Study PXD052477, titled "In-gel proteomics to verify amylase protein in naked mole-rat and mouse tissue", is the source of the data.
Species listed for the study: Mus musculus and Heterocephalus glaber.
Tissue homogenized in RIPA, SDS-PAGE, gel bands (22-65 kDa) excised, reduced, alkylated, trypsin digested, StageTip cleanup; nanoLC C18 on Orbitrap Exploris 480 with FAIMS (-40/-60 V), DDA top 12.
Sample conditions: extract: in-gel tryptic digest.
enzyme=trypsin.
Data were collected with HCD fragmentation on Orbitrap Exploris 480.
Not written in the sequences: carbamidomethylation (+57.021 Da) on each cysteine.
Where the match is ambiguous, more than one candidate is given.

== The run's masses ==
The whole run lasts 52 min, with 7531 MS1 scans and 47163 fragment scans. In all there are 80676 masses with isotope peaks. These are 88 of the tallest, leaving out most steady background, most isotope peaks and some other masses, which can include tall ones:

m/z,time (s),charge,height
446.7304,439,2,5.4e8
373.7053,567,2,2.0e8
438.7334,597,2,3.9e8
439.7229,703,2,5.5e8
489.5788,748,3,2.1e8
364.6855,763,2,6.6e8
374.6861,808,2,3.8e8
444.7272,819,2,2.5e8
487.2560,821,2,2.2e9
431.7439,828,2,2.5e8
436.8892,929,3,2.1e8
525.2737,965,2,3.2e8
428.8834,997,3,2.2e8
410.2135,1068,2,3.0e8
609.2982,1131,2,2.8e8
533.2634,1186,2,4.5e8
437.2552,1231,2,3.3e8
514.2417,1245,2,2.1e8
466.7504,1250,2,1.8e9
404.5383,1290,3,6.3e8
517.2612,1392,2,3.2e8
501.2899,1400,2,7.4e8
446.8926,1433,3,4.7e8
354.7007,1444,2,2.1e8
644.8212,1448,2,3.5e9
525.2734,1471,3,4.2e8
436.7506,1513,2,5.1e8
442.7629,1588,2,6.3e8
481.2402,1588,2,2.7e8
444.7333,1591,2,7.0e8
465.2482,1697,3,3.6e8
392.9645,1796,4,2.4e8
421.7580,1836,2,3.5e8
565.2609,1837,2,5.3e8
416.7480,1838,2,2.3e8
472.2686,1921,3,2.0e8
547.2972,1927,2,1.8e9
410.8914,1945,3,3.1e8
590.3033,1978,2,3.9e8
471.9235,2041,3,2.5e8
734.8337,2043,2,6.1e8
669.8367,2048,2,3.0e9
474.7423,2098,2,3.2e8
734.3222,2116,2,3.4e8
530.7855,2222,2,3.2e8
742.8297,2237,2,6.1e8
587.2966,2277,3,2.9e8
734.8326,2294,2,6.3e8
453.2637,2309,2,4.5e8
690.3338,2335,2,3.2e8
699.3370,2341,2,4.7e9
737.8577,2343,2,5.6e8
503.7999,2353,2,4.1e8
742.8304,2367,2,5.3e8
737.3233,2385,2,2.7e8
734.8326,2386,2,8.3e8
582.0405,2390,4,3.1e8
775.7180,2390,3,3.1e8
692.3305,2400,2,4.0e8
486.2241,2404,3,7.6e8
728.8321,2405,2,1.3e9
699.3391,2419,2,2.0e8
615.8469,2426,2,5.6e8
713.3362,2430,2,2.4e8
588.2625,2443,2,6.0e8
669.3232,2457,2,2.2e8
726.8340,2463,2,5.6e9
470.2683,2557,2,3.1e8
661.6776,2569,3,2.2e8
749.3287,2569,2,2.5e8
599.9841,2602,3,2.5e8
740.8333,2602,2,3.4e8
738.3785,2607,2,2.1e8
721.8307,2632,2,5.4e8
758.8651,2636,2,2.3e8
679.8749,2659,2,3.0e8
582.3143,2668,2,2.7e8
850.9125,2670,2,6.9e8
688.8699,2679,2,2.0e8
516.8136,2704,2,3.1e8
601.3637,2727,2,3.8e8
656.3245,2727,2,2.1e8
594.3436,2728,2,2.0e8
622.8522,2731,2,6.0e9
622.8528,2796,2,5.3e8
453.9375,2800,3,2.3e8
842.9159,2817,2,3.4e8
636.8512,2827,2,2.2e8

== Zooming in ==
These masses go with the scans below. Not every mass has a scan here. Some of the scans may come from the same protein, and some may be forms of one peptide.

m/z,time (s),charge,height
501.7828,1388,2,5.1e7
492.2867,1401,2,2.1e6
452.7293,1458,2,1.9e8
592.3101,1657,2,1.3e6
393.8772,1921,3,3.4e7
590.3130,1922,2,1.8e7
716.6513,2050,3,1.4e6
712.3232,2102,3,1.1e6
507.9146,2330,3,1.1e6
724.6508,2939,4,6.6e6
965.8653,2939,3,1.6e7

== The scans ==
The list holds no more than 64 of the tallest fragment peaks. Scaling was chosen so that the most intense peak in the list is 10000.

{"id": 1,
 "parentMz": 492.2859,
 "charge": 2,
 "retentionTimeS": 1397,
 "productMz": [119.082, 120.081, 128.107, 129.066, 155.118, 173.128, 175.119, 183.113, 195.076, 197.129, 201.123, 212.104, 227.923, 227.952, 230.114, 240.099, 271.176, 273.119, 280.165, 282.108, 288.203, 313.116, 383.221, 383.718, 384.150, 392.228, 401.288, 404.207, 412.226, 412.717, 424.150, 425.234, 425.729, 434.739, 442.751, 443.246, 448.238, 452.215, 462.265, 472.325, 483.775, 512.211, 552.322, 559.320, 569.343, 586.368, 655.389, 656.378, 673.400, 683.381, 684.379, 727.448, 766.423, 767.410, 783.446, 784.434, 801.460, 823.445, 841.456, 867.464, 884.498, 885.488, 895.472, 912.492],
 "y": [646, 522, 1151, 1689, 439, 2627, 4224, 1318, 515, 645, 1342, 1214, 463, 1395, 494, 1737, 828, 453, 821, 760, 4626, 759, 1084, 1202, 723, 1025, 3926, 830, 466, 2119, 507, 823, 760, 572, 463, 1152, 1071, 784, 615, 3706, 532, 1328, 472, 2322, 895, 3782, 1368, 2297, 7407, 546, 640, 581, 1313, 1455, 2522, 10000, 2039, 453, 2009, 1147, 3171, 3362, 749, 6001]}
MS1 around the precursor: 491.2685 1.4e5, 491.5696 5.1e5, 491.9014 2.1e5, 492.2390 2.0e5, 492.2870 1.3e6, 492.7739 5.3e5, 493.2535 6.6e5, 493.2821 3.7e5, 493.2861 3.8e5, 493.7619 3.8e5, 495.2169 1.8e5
Candidate peptides:
1) VT[-18.0106]QSNAILR: 0.75
2) VTQS[-18.0106]NAILR: 0.05
The doubt is over which residue is modified.
Labelled peaks, taking the likeliest candidate: y1 (175.119) | y2 (288.203) | y3 (401.288) | y4 (472.325) | y5 (586.368) | y6 (673.400) | y7 (801.460) | y8 (884.498) | y8^2 (442.751) | b2 (183.113) | y2-NH3 (271.176) | y5-NH3 (569.343) | y6-H2O (655.389) | y6-NH3 (656.378) | y7-H2O (783.446) | y7-NH3 (784.434) | y7-H2O^2 (392.228) | y8-NH3 (867.464) | a2 (155.118) | parent-NH3^2 (483.775) | int T[-18.0106]Q (212.104) | int SNA (273.119)

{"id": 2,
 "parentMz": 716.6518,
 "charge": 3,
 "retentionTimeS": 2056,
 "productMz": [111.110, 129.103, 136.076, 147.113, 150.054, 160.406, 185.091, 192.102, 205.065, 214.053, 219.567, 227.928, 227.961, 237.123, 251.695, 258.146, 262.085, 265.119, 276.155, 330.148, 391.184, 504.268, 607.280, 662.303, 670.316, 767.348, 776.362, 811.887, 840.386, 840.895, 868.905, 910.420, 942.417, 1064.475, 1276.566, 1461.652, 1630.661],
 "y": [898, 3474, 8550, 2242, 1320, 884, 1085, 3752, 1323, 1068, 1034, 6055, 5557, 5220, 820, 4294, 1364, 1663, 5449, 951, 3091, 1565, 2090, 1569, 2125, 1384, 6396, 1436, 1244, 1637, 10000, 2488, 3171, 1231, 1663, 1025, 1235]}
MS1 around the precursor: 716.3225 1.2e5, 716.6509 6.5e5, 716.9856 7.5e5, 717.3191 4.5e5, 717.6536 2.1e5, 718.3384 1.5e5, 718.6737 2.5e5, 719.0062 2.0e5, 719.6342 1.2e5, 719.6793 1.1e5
Candidate peptides:
1) YTM[+15.9949]GGAPDYDRSQWLN[+0.9840]EK: 0.99
Labelled peaks: y1 (147.113) | y2 (276.155) | y3 (391.184) | y4 (504.268) | y10^2 (670.316) | y12^2 (776.362) | y13^2 (811.887) | y14^2 (840.386) | y15^2 (868.905) | y16^2 (942.417) | b2 (265.119) | y1-H2O (129.103) | y2-H2O (258.146) | y12-H2O^2 (767.348) | y16-CH4SO^2 (910.420) | a2 (237.123) | int M[+15.9949]G (205.065) | int M[+15.9949]GG (262.085) | immonium Y (136.076) | y14^2+i (840.895)

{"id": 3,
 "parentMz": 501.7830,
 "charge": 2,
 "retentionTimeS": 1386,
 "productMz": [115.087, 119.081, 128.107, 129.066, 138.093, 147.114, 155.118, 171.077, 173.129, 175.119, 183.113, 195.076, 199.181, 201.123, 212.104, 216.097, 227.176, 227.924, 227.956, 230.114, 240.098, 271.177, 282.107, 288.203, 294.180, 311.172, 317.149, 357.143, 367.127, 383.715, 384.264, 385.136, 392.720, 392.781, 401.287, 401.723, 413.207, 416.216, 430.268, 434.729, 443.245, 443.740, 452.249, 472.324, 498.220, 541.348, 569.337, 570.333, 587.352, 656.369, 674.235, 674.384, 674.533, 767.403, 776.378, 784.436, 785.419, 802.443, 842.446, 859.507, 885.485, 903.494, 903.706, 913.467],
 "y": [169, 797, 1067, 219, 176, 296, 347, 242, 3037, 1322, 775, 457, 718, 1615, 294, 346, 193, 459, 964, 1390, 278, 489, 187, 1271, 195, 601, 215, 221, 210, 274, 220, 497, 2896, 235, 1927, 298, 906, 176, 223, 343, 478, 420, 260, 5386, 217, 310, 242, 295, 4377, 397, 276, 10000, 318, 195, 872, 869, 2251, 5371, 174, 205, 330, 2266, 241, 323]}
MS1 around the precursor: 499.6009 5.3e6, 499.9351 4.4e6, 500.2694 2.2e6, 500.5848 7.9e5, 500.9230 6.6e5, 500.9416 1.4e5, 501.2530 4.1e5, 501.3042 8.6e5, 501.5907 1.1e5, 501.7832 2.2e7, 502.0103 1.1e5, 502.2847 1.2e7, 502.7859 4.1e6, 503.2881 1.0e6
Candidate peptides:
1) VTQSN[+0.9840]AILR: 0.99
Labelled peaks: y1 (175.119) | y2 (288.203) | y3 (401.287) | y4 (472.324) | y5 (587.352) | y5^2 (294.180) | y6 (674.384) | y7 (802.443) | y7^2 (401.723) | y8 (903.494) | y8^2 (452.249) | b2 (201.123) | b4 (416.216) | y2-NH3 (271.177) | y3-NH3 (384.264) | y6-H2O (656.369) | y7-H2O (784.436) | y7-NH3 (785.419) | y7-H2O^2 (392.720) | y8-H2O (885.485) | y8-H2O^2 (443.245) | y8-NH3^2 (443.740) | b2-H2O (183.113) | b3-H2O (311.172) | a2 (173.129) | int IL-CO (199.181) | int TQ-H2O (212.104) | int QS (216.097) | int IL (227.176) | int TQ (230.114)

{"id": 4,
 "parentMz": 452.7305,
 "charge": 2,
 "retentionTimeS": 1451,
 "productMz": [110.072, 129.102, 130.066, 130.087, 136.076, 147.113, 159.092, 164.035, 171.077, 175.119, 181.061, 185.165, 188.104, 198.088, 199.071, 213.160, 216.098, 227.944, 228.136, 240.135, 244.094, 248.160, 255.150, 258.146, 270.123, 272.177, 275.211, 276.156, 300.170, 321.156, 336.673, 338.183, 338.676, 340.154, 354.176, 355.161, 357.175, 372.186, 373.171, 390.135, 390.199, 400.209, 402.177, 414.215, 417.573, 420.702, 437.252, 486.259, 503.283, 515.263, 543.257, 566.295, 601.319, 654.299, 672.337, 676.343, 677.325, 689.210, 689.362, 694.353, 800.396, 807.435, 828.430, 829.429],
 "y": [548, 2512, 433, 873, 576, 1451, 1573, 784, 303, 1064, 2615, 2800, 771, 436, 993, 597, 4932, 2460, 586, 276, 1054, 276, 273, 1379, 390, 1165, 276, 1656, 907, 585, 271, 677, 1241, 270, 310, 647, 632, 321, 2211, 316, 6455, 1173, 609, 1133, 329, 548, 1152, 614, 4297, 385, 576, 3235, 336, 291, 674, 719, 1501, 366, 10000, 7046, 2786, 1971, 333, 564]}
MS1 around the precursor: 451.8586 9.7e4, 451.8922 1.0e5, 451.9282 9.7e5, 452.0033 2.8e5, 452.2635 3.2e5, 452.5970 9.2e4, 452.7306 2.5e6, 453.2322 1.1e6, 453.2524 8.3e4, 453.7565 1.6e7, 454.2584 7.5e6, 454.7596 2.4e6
Candidate peptides:
1) SQWLNEK: 0.99
Labelled peaks: y1 (147.113) | y2 (276.156) | y3 (390.199) | y4 (503.283) | y5 (689.362) | b2 (216.098) | b3 (402.177) | b4 (515.263) | y1-H2O (129.102) | y1-NH3 (130.087) | y2-H2O (258.146) | y3-H2O (372.186) | y3-NH3 (373.171) | y4-NH3 (486.259) | y5-NH3 (672.337) | y5-NH3^2 (336.673) | y6-NH3 (800.396) | y6-H2O^2 (400.209) | b2-H2O (198.088) | b2-NH3 (199.071) | a2 (188.104) | int LN (228.136) | int NE (244.094) | int WL-CO (272.177) | int WL (300.170) | int LNE (357.175) | int WLN (414.215) | int WLNE (543.257) | immonium W (159.092)

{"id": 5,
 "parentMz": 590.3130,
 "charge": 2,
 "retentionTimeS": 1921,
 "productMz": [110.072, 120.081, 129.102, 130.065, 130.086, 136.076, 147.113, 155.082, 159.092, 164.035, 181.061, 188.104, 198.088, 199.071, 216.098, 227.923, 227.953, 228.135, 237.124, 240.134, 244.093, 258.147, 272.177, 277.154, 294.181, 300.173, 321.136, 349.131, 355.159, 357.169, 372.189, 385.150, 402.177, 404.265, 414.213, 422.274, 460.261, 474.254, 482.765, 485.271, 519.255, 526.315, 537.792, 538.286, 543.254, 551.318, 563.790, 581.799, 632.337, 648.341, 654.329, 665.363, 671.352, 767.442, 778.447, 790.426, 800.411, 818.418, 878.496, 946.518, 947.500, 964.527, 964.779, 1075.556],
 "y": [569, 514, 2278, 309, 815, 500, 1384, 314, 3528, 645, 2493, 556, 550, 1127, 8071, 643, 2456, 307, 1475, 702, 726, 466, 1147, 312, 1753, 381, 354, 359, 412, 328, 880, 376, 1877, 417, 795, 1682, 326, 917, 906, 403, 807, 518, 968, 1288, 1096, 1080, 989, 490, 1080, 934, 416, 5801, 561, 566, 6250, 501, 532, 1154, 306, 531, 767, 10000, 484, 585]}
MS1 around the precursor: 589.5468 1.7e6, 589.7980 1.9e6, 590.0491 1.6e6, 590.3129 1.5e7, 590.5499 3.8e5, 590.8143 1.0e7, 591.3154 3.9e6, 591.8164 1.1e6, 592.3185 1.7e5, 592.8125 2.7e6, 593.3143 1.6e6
Compared with scan 4, the neutral mass is about 275.16 Da heavier. Shared peaks include scan 4's b2, b3 and y1. Moved by the same mass: that scan's y2 to 551.318 (y4 here), y3 to 665.363 (y5 here), y4 to 778.447 (y6 here), y5 to 964.527 (y7 here).
Candidate peptides:
1) SQWLNEKFK: 0.99
Labelled peaks: y1 (147.113) | y2 (294.181) | y3 (422.274) | y4 (551.318) | y5 (665.363) | y6 (778.447) | y7 (964.527) | y7^2 (482.765) | b2 (216.098) | b3 (402.177) | y1-H2O (129.102) | y1-NH3 (130.086) | y2-NH3 (277.154) | y3-H2O (404.265) | y5-NH3 (648.341) | y7-H2O (946.518) | y7-NH3 (947.500) | y7-NH3^2 (474.254) | y8-NH3 (1075.556) | y8-H2O^2 (537.792) | y8-NH3^2 (538.286) | b2-H2O (198.088) | b2-NH3 (199.071) | b3-NH3 (385.150) | a2 (188.104) | parent-NH3^2 (581.799) | int LN (228.135) | int EK-H2O (240.134) | int NE (244.093) | int EK (258.147) | int WL-CO (272.177) | int WL (300.173) | int NEK (372.189) | int WLN (414.213) | int LNEK (485.271) | int NEKF (519.255) | int WLNE (543.254) | immonium F (120.081) | immonium W (159.092)

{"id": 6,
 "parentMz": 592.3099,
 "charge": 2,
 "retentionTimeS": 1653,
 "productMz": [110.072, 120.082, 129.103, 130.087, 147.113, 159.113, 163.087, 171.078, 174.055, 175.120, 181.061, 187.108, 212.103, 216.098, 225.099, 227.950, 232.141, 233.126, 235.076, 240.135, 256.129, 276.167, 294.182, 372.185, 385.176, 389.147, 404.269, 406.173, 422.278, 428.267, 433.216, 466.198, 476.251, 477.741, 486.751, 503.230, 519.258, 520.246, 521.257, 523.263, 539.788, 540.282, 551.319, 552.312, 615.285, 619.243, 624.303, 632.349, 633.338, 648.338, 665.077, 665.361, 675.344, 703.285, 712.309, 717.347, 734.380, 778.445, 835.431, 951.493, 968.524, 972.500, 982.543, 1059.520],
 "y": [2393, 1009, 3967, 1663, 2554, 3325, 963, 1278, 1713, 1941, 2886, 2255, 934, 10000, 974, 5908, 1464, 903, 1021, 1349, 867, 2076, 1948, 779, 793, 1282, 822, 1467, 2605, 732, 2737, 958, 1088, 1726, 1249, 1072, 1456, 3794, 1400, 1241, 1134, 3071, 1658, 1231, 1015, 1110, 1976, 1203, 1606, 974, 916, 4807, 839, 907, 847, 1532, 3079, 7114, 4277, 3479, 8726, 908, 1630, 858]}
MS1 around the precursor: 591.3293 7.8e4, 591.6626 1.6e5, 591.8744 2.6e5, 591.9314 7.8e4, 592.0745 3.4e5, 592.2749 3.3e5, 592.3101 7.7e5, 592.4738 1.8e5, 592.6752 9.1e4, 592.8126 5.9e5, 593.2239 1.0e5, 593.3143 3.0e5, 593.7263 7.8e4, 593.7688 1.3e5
Compared with scan 5, this peptide measures about 3.99 Da heavier. Recurring here: that scan's b2, y1, y2, y3, y4, y5 and y6. Moved by the same mass: that scan's b3 to 406.173, y7 to 968.524.
Candidate peptides:
1) SQW[+3.9949]LNEKFK: 0.90
Labelled peaks: y1 (147.113) | y2 (294.182) | y3 (422.278) | y4 (551.319) | y4^2 (276.167) | y5 (665.361) | y6 (778.445) | y7 (968.524) | b2 (216.098) | b3 (406.173) | b4 (519.258) | y1-H2O (129.103) | y1-NH3 (130.087) | y3-H2O (404.269) | y5-NH3 (648.338) | y7-NH3 (951.493) | y7-NH3^2 (476.251) | y8-H2O^2 (539.788) | y8-NH3^2 (540.282) | b3-NH3 (389.147) | b5-H2O (615.285) | immonium F (120.082)

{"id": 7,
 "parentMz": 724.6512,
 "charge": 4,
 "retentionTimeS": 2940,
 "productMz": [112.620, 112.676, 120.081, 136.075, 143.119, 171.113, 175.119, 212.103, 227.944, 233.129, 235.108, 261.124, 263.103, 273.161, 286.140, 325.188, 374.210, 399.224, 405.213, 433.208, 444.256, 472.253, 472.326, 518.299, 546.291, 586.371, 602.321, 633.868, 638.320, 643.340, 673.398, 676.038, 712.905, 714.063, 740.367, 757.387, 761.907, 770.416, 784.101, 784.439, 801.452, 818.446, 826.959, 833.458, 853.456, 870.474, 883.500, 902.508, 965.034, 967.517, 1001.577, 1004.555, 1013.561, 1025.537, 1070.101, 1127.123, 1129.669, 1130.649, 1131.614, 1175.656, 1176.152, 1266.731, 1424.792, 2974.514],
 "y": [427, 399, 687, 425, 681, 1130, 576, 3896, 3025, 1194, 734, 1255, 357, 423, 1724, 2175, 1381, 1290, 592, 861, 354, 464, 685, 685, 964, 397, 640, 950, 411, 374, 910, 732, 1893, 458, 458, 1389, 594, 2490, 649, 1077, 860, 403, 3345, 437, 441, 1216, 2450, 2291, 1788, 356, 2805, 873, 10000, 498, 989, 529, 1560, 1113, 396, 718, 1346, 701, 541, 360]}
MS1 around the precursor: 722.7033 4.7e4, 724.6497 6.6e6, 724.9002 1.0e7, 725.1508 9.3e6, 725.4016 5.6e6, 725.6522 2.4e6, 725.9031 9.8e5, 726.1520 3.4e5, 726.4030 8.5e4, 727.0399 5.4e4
Candidate peptides:
1) LGLDFPNLPYLIDGTHKVTQSNAILR: 0.98
Labelled peaks: y1 (175.119) | y4 (472.326) | y5 (586.371) | y6 (673.398) | y7 (801.452) | y8 (902.508) | y9 (1001.577) | y10 (1129.669) | y11 (1266.731) | y11^2 (633.868) | y13 (1424.792) | y13^2 (712.905) | y14^2 (770.416) | y15^2 (826.959) | y16^2 (883.500) | y17^2 (965.034) | y18^2 (1013.561) | y18^3 (676.038) | y19^2 (1070.101) | y20^2 (1127.123) | y21^2 (1175.656) | y21^3 (784.101) | b2 (171.113) | b4 (399.224) | b5 (546.291) | b6 (643.340) | b7 (757.387) | b8 (870.474) | b9 (967.517) | y7-NH3 (784.439) | y14-NH3^2 (761.907) | y15-NH3^2 (818.446) | y18-H2O^2 (1004.555) | b7-NH3 (740.367) | b8-NH3 (853.456) | a2 (143.119) | a5 (518.299) | int PN (212.103) | int PY-CO (233.129) | int DF-CO (235.108) | int PY (261.124) | int DF (263.103) | int GLD (286.140) | int PNL (325.188) | int LPY (374.210) | int GLDF (433.208) | int FPNL (472.253) | int PYLID (602.321) | immonium F (120.081) | immonium Y (136.075) | y21^2+i (1176.152)

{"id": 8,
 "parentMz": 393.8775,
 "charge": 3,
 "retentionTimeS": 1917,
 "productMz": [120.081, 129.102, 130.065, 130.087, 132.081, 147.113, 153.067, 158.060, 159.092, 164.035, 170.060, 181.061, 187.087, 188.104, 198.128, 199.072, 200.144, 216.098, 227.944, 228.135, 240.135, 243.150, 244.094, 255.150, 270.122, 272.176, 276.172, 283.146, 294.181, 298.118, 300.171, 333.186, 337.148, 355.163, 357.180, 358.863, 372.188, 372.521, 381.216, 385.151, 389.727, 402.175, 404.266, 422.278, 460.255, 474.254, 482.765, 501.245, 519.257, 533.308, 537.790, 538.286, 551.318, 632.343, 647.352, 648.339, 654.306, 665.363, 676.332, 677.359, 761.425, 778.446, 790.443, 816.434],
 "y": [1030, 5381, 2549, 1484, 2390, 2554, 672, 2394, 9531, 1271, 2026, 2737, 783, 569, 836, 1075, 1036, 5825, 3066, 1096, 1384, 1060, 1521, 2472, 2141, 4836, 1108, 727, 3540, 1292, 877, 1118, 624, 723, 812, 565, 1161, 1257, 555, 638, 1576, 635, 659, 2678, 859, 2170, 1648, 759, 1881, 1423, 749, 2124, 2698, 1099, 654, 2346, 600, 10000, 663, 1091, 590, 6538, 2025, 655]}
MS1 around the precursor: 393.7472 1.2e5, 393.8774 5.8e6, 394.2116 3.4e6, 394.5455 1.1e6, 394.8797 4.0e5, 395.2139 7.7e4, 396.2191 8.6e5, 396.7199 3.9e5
Same neutral mass as scan 5, in a different charge state and at about the same time. The peaks in common include that scan's b3, y1, y2, y3, y4, y5, y6 and y7^2.
Candidate peptides:
1) SQWLNEKFK: 0.99
Labelled peaks: y1 (147.113) | y2 (294.181) | y3 (422.278) | y4 (551.318) | y5 (665.363) | y5^2 (333.186) | y6 (778.446) | y6^2 (389.727) | y7^2 (482.765) | b2 (216.098) | b3 (402.175) | y1-H2O (129.102) | y1-NH3 (130.087) | y2-H2O (276.172) | y3-H2O (404.266) | y4-H2O (533.308) | y5-H2O (647.352) | y5-NH3 (648.339) | y6-NH3 (761.425) | y6-NH3^2 (381.216) | y7-NH3^2 (474.254) | y8-H2O^2 (537.790) | y8-NH3^2 (538.286) | b2-NH3 (199.072) | b3-NH3 (385.151) | a2 (188.104) | int LN (228.135) | int NE (244.094) | int WL-CO (272.176) | int WL (300.171) | int LNE (357.180) | int NEK (372.188) | int NEKF (519.257) | immonium F (120.081) | immonium W (159.092)

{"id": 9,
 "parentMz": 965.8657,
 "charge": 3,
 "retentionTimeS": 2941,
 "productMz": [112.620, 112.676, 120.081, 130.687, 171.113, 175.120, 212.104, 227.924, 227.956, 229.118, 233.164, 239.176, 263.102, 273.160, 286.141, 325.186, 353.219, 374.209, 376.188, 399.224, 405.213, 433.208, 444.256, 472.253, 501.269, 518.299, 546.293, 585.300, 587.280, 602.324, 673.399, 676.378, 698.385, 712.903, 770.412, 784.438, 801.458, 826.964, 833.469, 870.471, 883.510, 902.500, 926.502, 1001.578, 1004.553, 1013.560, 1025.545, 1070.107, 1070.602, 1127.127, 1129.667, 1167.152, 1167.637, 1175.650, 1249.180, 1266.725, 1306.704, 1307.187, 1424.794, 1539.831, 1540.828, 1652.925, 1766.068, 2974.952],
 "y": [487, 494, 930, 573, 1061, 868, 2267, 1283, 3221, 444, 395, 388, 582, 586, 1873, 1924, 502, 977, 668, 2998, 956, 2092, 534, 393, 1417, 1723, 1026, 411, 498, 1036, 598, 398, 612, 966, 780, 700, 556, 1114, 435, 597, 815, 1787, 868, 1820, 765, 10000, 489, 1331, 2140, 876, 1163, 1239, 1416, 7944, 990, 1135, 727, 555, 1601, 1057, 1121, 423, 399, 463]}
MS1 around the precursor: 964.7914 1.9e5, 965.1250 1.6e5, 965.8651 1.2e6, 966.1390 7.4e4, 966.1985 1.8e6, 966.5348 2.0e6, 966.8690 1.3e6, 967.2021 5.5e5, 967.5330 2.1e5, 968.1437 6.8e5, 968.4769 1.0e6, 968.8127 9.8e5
Same neutral mass as scan 7, in a different charge state and at about the same time. Shared peaks include that scan's y13^2, y14^2, y15^2, y16^2, y18^2, y19^2, y20^2 and y21^2.
Candidate peptides:
1) LGLDFPNLPYLIDGTHKVTQSNAILR: 0.99
Labelled peaks: y1 (175.120) | y6 (673.399) | y7 (801.458) | y8 (902.500) | y9 (1001.578) | y10 (1129.667) | y11 (1266.725) | y13 (1424.794) | y13^2 (712.903) | y14 (1539.831) | y14^2 (770.412) | y15 (1652.925) | y15^2 (826.964) | y16^2 (883.510) | y18^2 (1013.560) | y19^2 (1070.107) | y20^2 (1127.127) | y21^2 (1175.650) | y22^2 (1249.180) | y23^2 (1306.704) | b2 (171.113) | b4 (399.224) | b5 (546.293) | b8 (870.471) | y7-NH3 (784.438) | y18-H2O^2 (1004.553) | y21-NH3^2 (1167.152) | a5 (518.299) | int PN (212.104) | int LD (229.118) | int DF (263.102) | int GLD (286.141) | int PNL (325.186) | int LPY (374.209) | int LDF (376.188) | int GLDF (433.208) | int FPNL (472.253) | int PNLPY (585.300) | int PYLID (602.324) | int PNLPYL (698.385) | immonium F (120.081) | y19^2+i (1070.602) | y14+i (1540.828)

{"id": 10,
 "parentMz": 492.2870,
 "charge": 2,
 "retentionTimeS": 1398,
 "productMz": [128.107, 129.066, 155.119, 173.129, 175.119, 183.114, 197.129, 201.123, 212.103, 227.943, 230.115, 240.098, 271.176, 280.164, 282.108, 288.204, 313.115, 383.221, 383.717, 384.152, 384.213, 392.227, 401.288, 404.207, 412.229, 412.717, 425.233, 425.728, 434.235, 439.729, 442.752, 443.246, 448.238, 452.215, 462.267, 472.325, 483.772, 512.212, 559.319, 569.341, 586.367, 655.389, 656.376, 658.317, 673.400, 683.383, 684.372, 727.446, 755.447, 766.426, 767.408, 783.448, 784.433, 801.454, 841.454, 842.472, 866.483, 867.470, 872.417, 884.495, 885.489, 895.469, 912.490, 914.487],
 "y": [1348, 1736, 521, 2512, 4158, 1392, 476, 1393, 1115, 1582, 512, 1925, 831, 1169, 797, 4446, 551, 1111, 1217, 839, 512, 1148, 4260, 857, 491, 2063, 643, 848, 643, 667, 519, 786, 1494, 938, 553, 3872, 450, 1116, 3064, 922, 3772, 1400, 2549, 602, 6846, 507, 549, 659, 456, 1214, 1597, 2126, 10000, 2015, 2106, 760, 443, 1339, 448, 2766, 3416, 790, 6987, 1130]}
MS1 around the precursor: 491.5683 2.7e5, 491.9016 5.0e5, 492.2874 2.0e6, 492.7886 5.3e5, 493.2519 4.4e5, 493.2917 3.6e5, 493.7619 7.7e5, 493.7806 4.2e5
Against scan 3, the neutral mass is about 18.99 Da lighter. Shared peaks include scan 3's y1, y2, y3 and y4. Moved by the same mass, divided by the ion's charge: scan 3's y8 to 884.495, y8^2 to 442.752.
Candidate peptides:
1) VT[-18.0106]QSNAILR: 0.80
Labelled peaks: y1 (175.119) | y2 (288.204) | y3 (401.288) | y4 (472.325) | y5 (586.367) | y6 (673.400) | y7 (801.454) | y8 (884.495) | y8^2 (442.752) | b2 (183.114) | y2-NH3 (271.176) | y5-NH3 (569.341) | y6-H2O (655.389) | y6-NH3 (656.376) | y7-H2O (783.448) | y7-NH3 (784.433) | y7-H2O^2 (392.227) | y8-H2O (866.483) | y8-NH3 (867.470) | y8-NH3^2 (434.235) | a2 (155.119) | parent-NH3^2 (483.772) | int T[-18.0106]Q (212.103)

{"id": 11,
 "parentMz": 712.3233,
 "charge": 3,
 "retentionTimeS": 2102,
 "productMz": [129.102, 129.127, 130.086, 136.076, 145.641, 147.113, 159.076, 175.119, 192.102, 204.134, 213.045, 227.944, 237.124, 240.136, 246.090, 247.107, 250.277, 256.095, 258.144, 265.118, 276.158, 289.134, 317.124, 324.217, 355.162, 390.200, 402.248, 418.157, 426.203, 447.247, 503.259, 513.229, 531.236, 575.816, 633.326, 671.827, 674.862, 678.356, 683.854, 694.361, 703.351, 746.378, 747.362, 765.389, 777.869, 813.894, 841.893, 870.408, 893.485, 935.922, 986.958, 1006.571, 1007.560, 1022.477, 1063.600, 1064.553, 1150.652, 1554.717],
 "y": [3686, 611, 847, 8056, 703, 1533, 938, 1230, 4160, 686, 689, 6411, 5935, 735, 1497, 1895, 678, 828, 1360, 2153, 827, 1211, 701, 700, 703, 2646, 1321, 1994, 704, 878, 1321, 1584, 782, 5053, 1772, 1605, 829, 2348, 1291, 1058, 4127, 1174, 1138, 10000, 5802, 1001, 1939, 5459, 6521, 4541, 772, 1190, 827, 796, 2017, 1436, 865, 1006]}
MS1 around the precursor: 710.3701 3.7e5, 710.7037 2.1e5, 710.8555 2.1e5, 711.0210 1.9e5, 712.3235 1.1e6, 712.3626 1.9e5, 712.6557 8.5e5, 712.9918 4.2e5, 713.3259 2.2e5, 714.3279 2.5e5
Against scan 4, the neutral mass is about 1230.50 Da heavier. The peaks in common include that scan's y1, y2 and y3.
Candidate peptides:
1) YTMGGAPDYDRSQW[+3.9949]LNEK: 0.85
Labelled peaks: y1 (147.113) | y2 (276.158) | y3 (390.200) | y8 (1064.553) | y10^2 (671.827) | y12 (1554.717) | y12^2 (777.869) | y14^2 (841.893) | y15^2 (870.408) | y16^2 (935.922) | b2 (265.118) | y1-H2O (129.102) | y1-NH3 (130.086) | y2-H2O (258.144) | b2-H2O (247.107) | a2 (237.124) | int MGG (246.090) | immonium Y (136.076)

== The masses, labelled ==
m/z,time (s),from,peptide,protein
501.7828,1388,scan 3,VTQSN[+0.9840]AILR,Glutathione S-transferase (G5BQX2) (or a close relative)
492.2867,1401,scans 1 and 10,VT[-18.0106]QSNAILR (uncertain),"Glutathione S-transferase (G5BQX2) (or a close relative), if the peptide is right"
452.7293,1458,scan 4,SQWLNEK,Glutathione S-transferase (G5BQX2) (or a close relative)
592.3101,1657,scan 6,SQW[+3.9949]LNEKFK,Glutathione S-transferase (G5BQX2) (or a close relative)
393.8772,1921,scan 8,SQWLNEKFK,Glutathione S-transferase (G5BQX2) (or a close relative)
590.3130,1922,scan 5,SQWLNEKFK,Glutathione S-transferase (G5BQX2) (or a close relative)
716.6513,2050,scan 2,YTM[+15.9949]GGAPDYDRSQWLN[+0.9840]EK,Glutathione S-transferase (G5BQX2)
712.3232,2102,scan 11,YTMGGAPDYDRSQW[+3.9949]LNEK,Glutathione S-transferase (G5BQX2)
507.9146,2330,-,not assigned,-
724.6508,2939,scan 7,LGLDFPNLPYLIDGTHKVTQSNAILR,Glutathione S-transferase (G5BQX2)
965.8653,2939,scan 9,LGLDFPNLPYLIDGTHKVTQSNAILR,Glutathione S-transferase (G5BQX2)

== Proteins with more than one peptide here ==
- Scans 2, 3, 4, 5, 6, 7, 8, 9 and 11: 5 peptides of Glutathione S-transferase (LOC101705794, G5BQX2, Heterocephalus glaber). These scans cover residues 33-78 of its 218 residues. 3 of the peptides could also come from a close relative. Scans 1 and 10 may belong here too.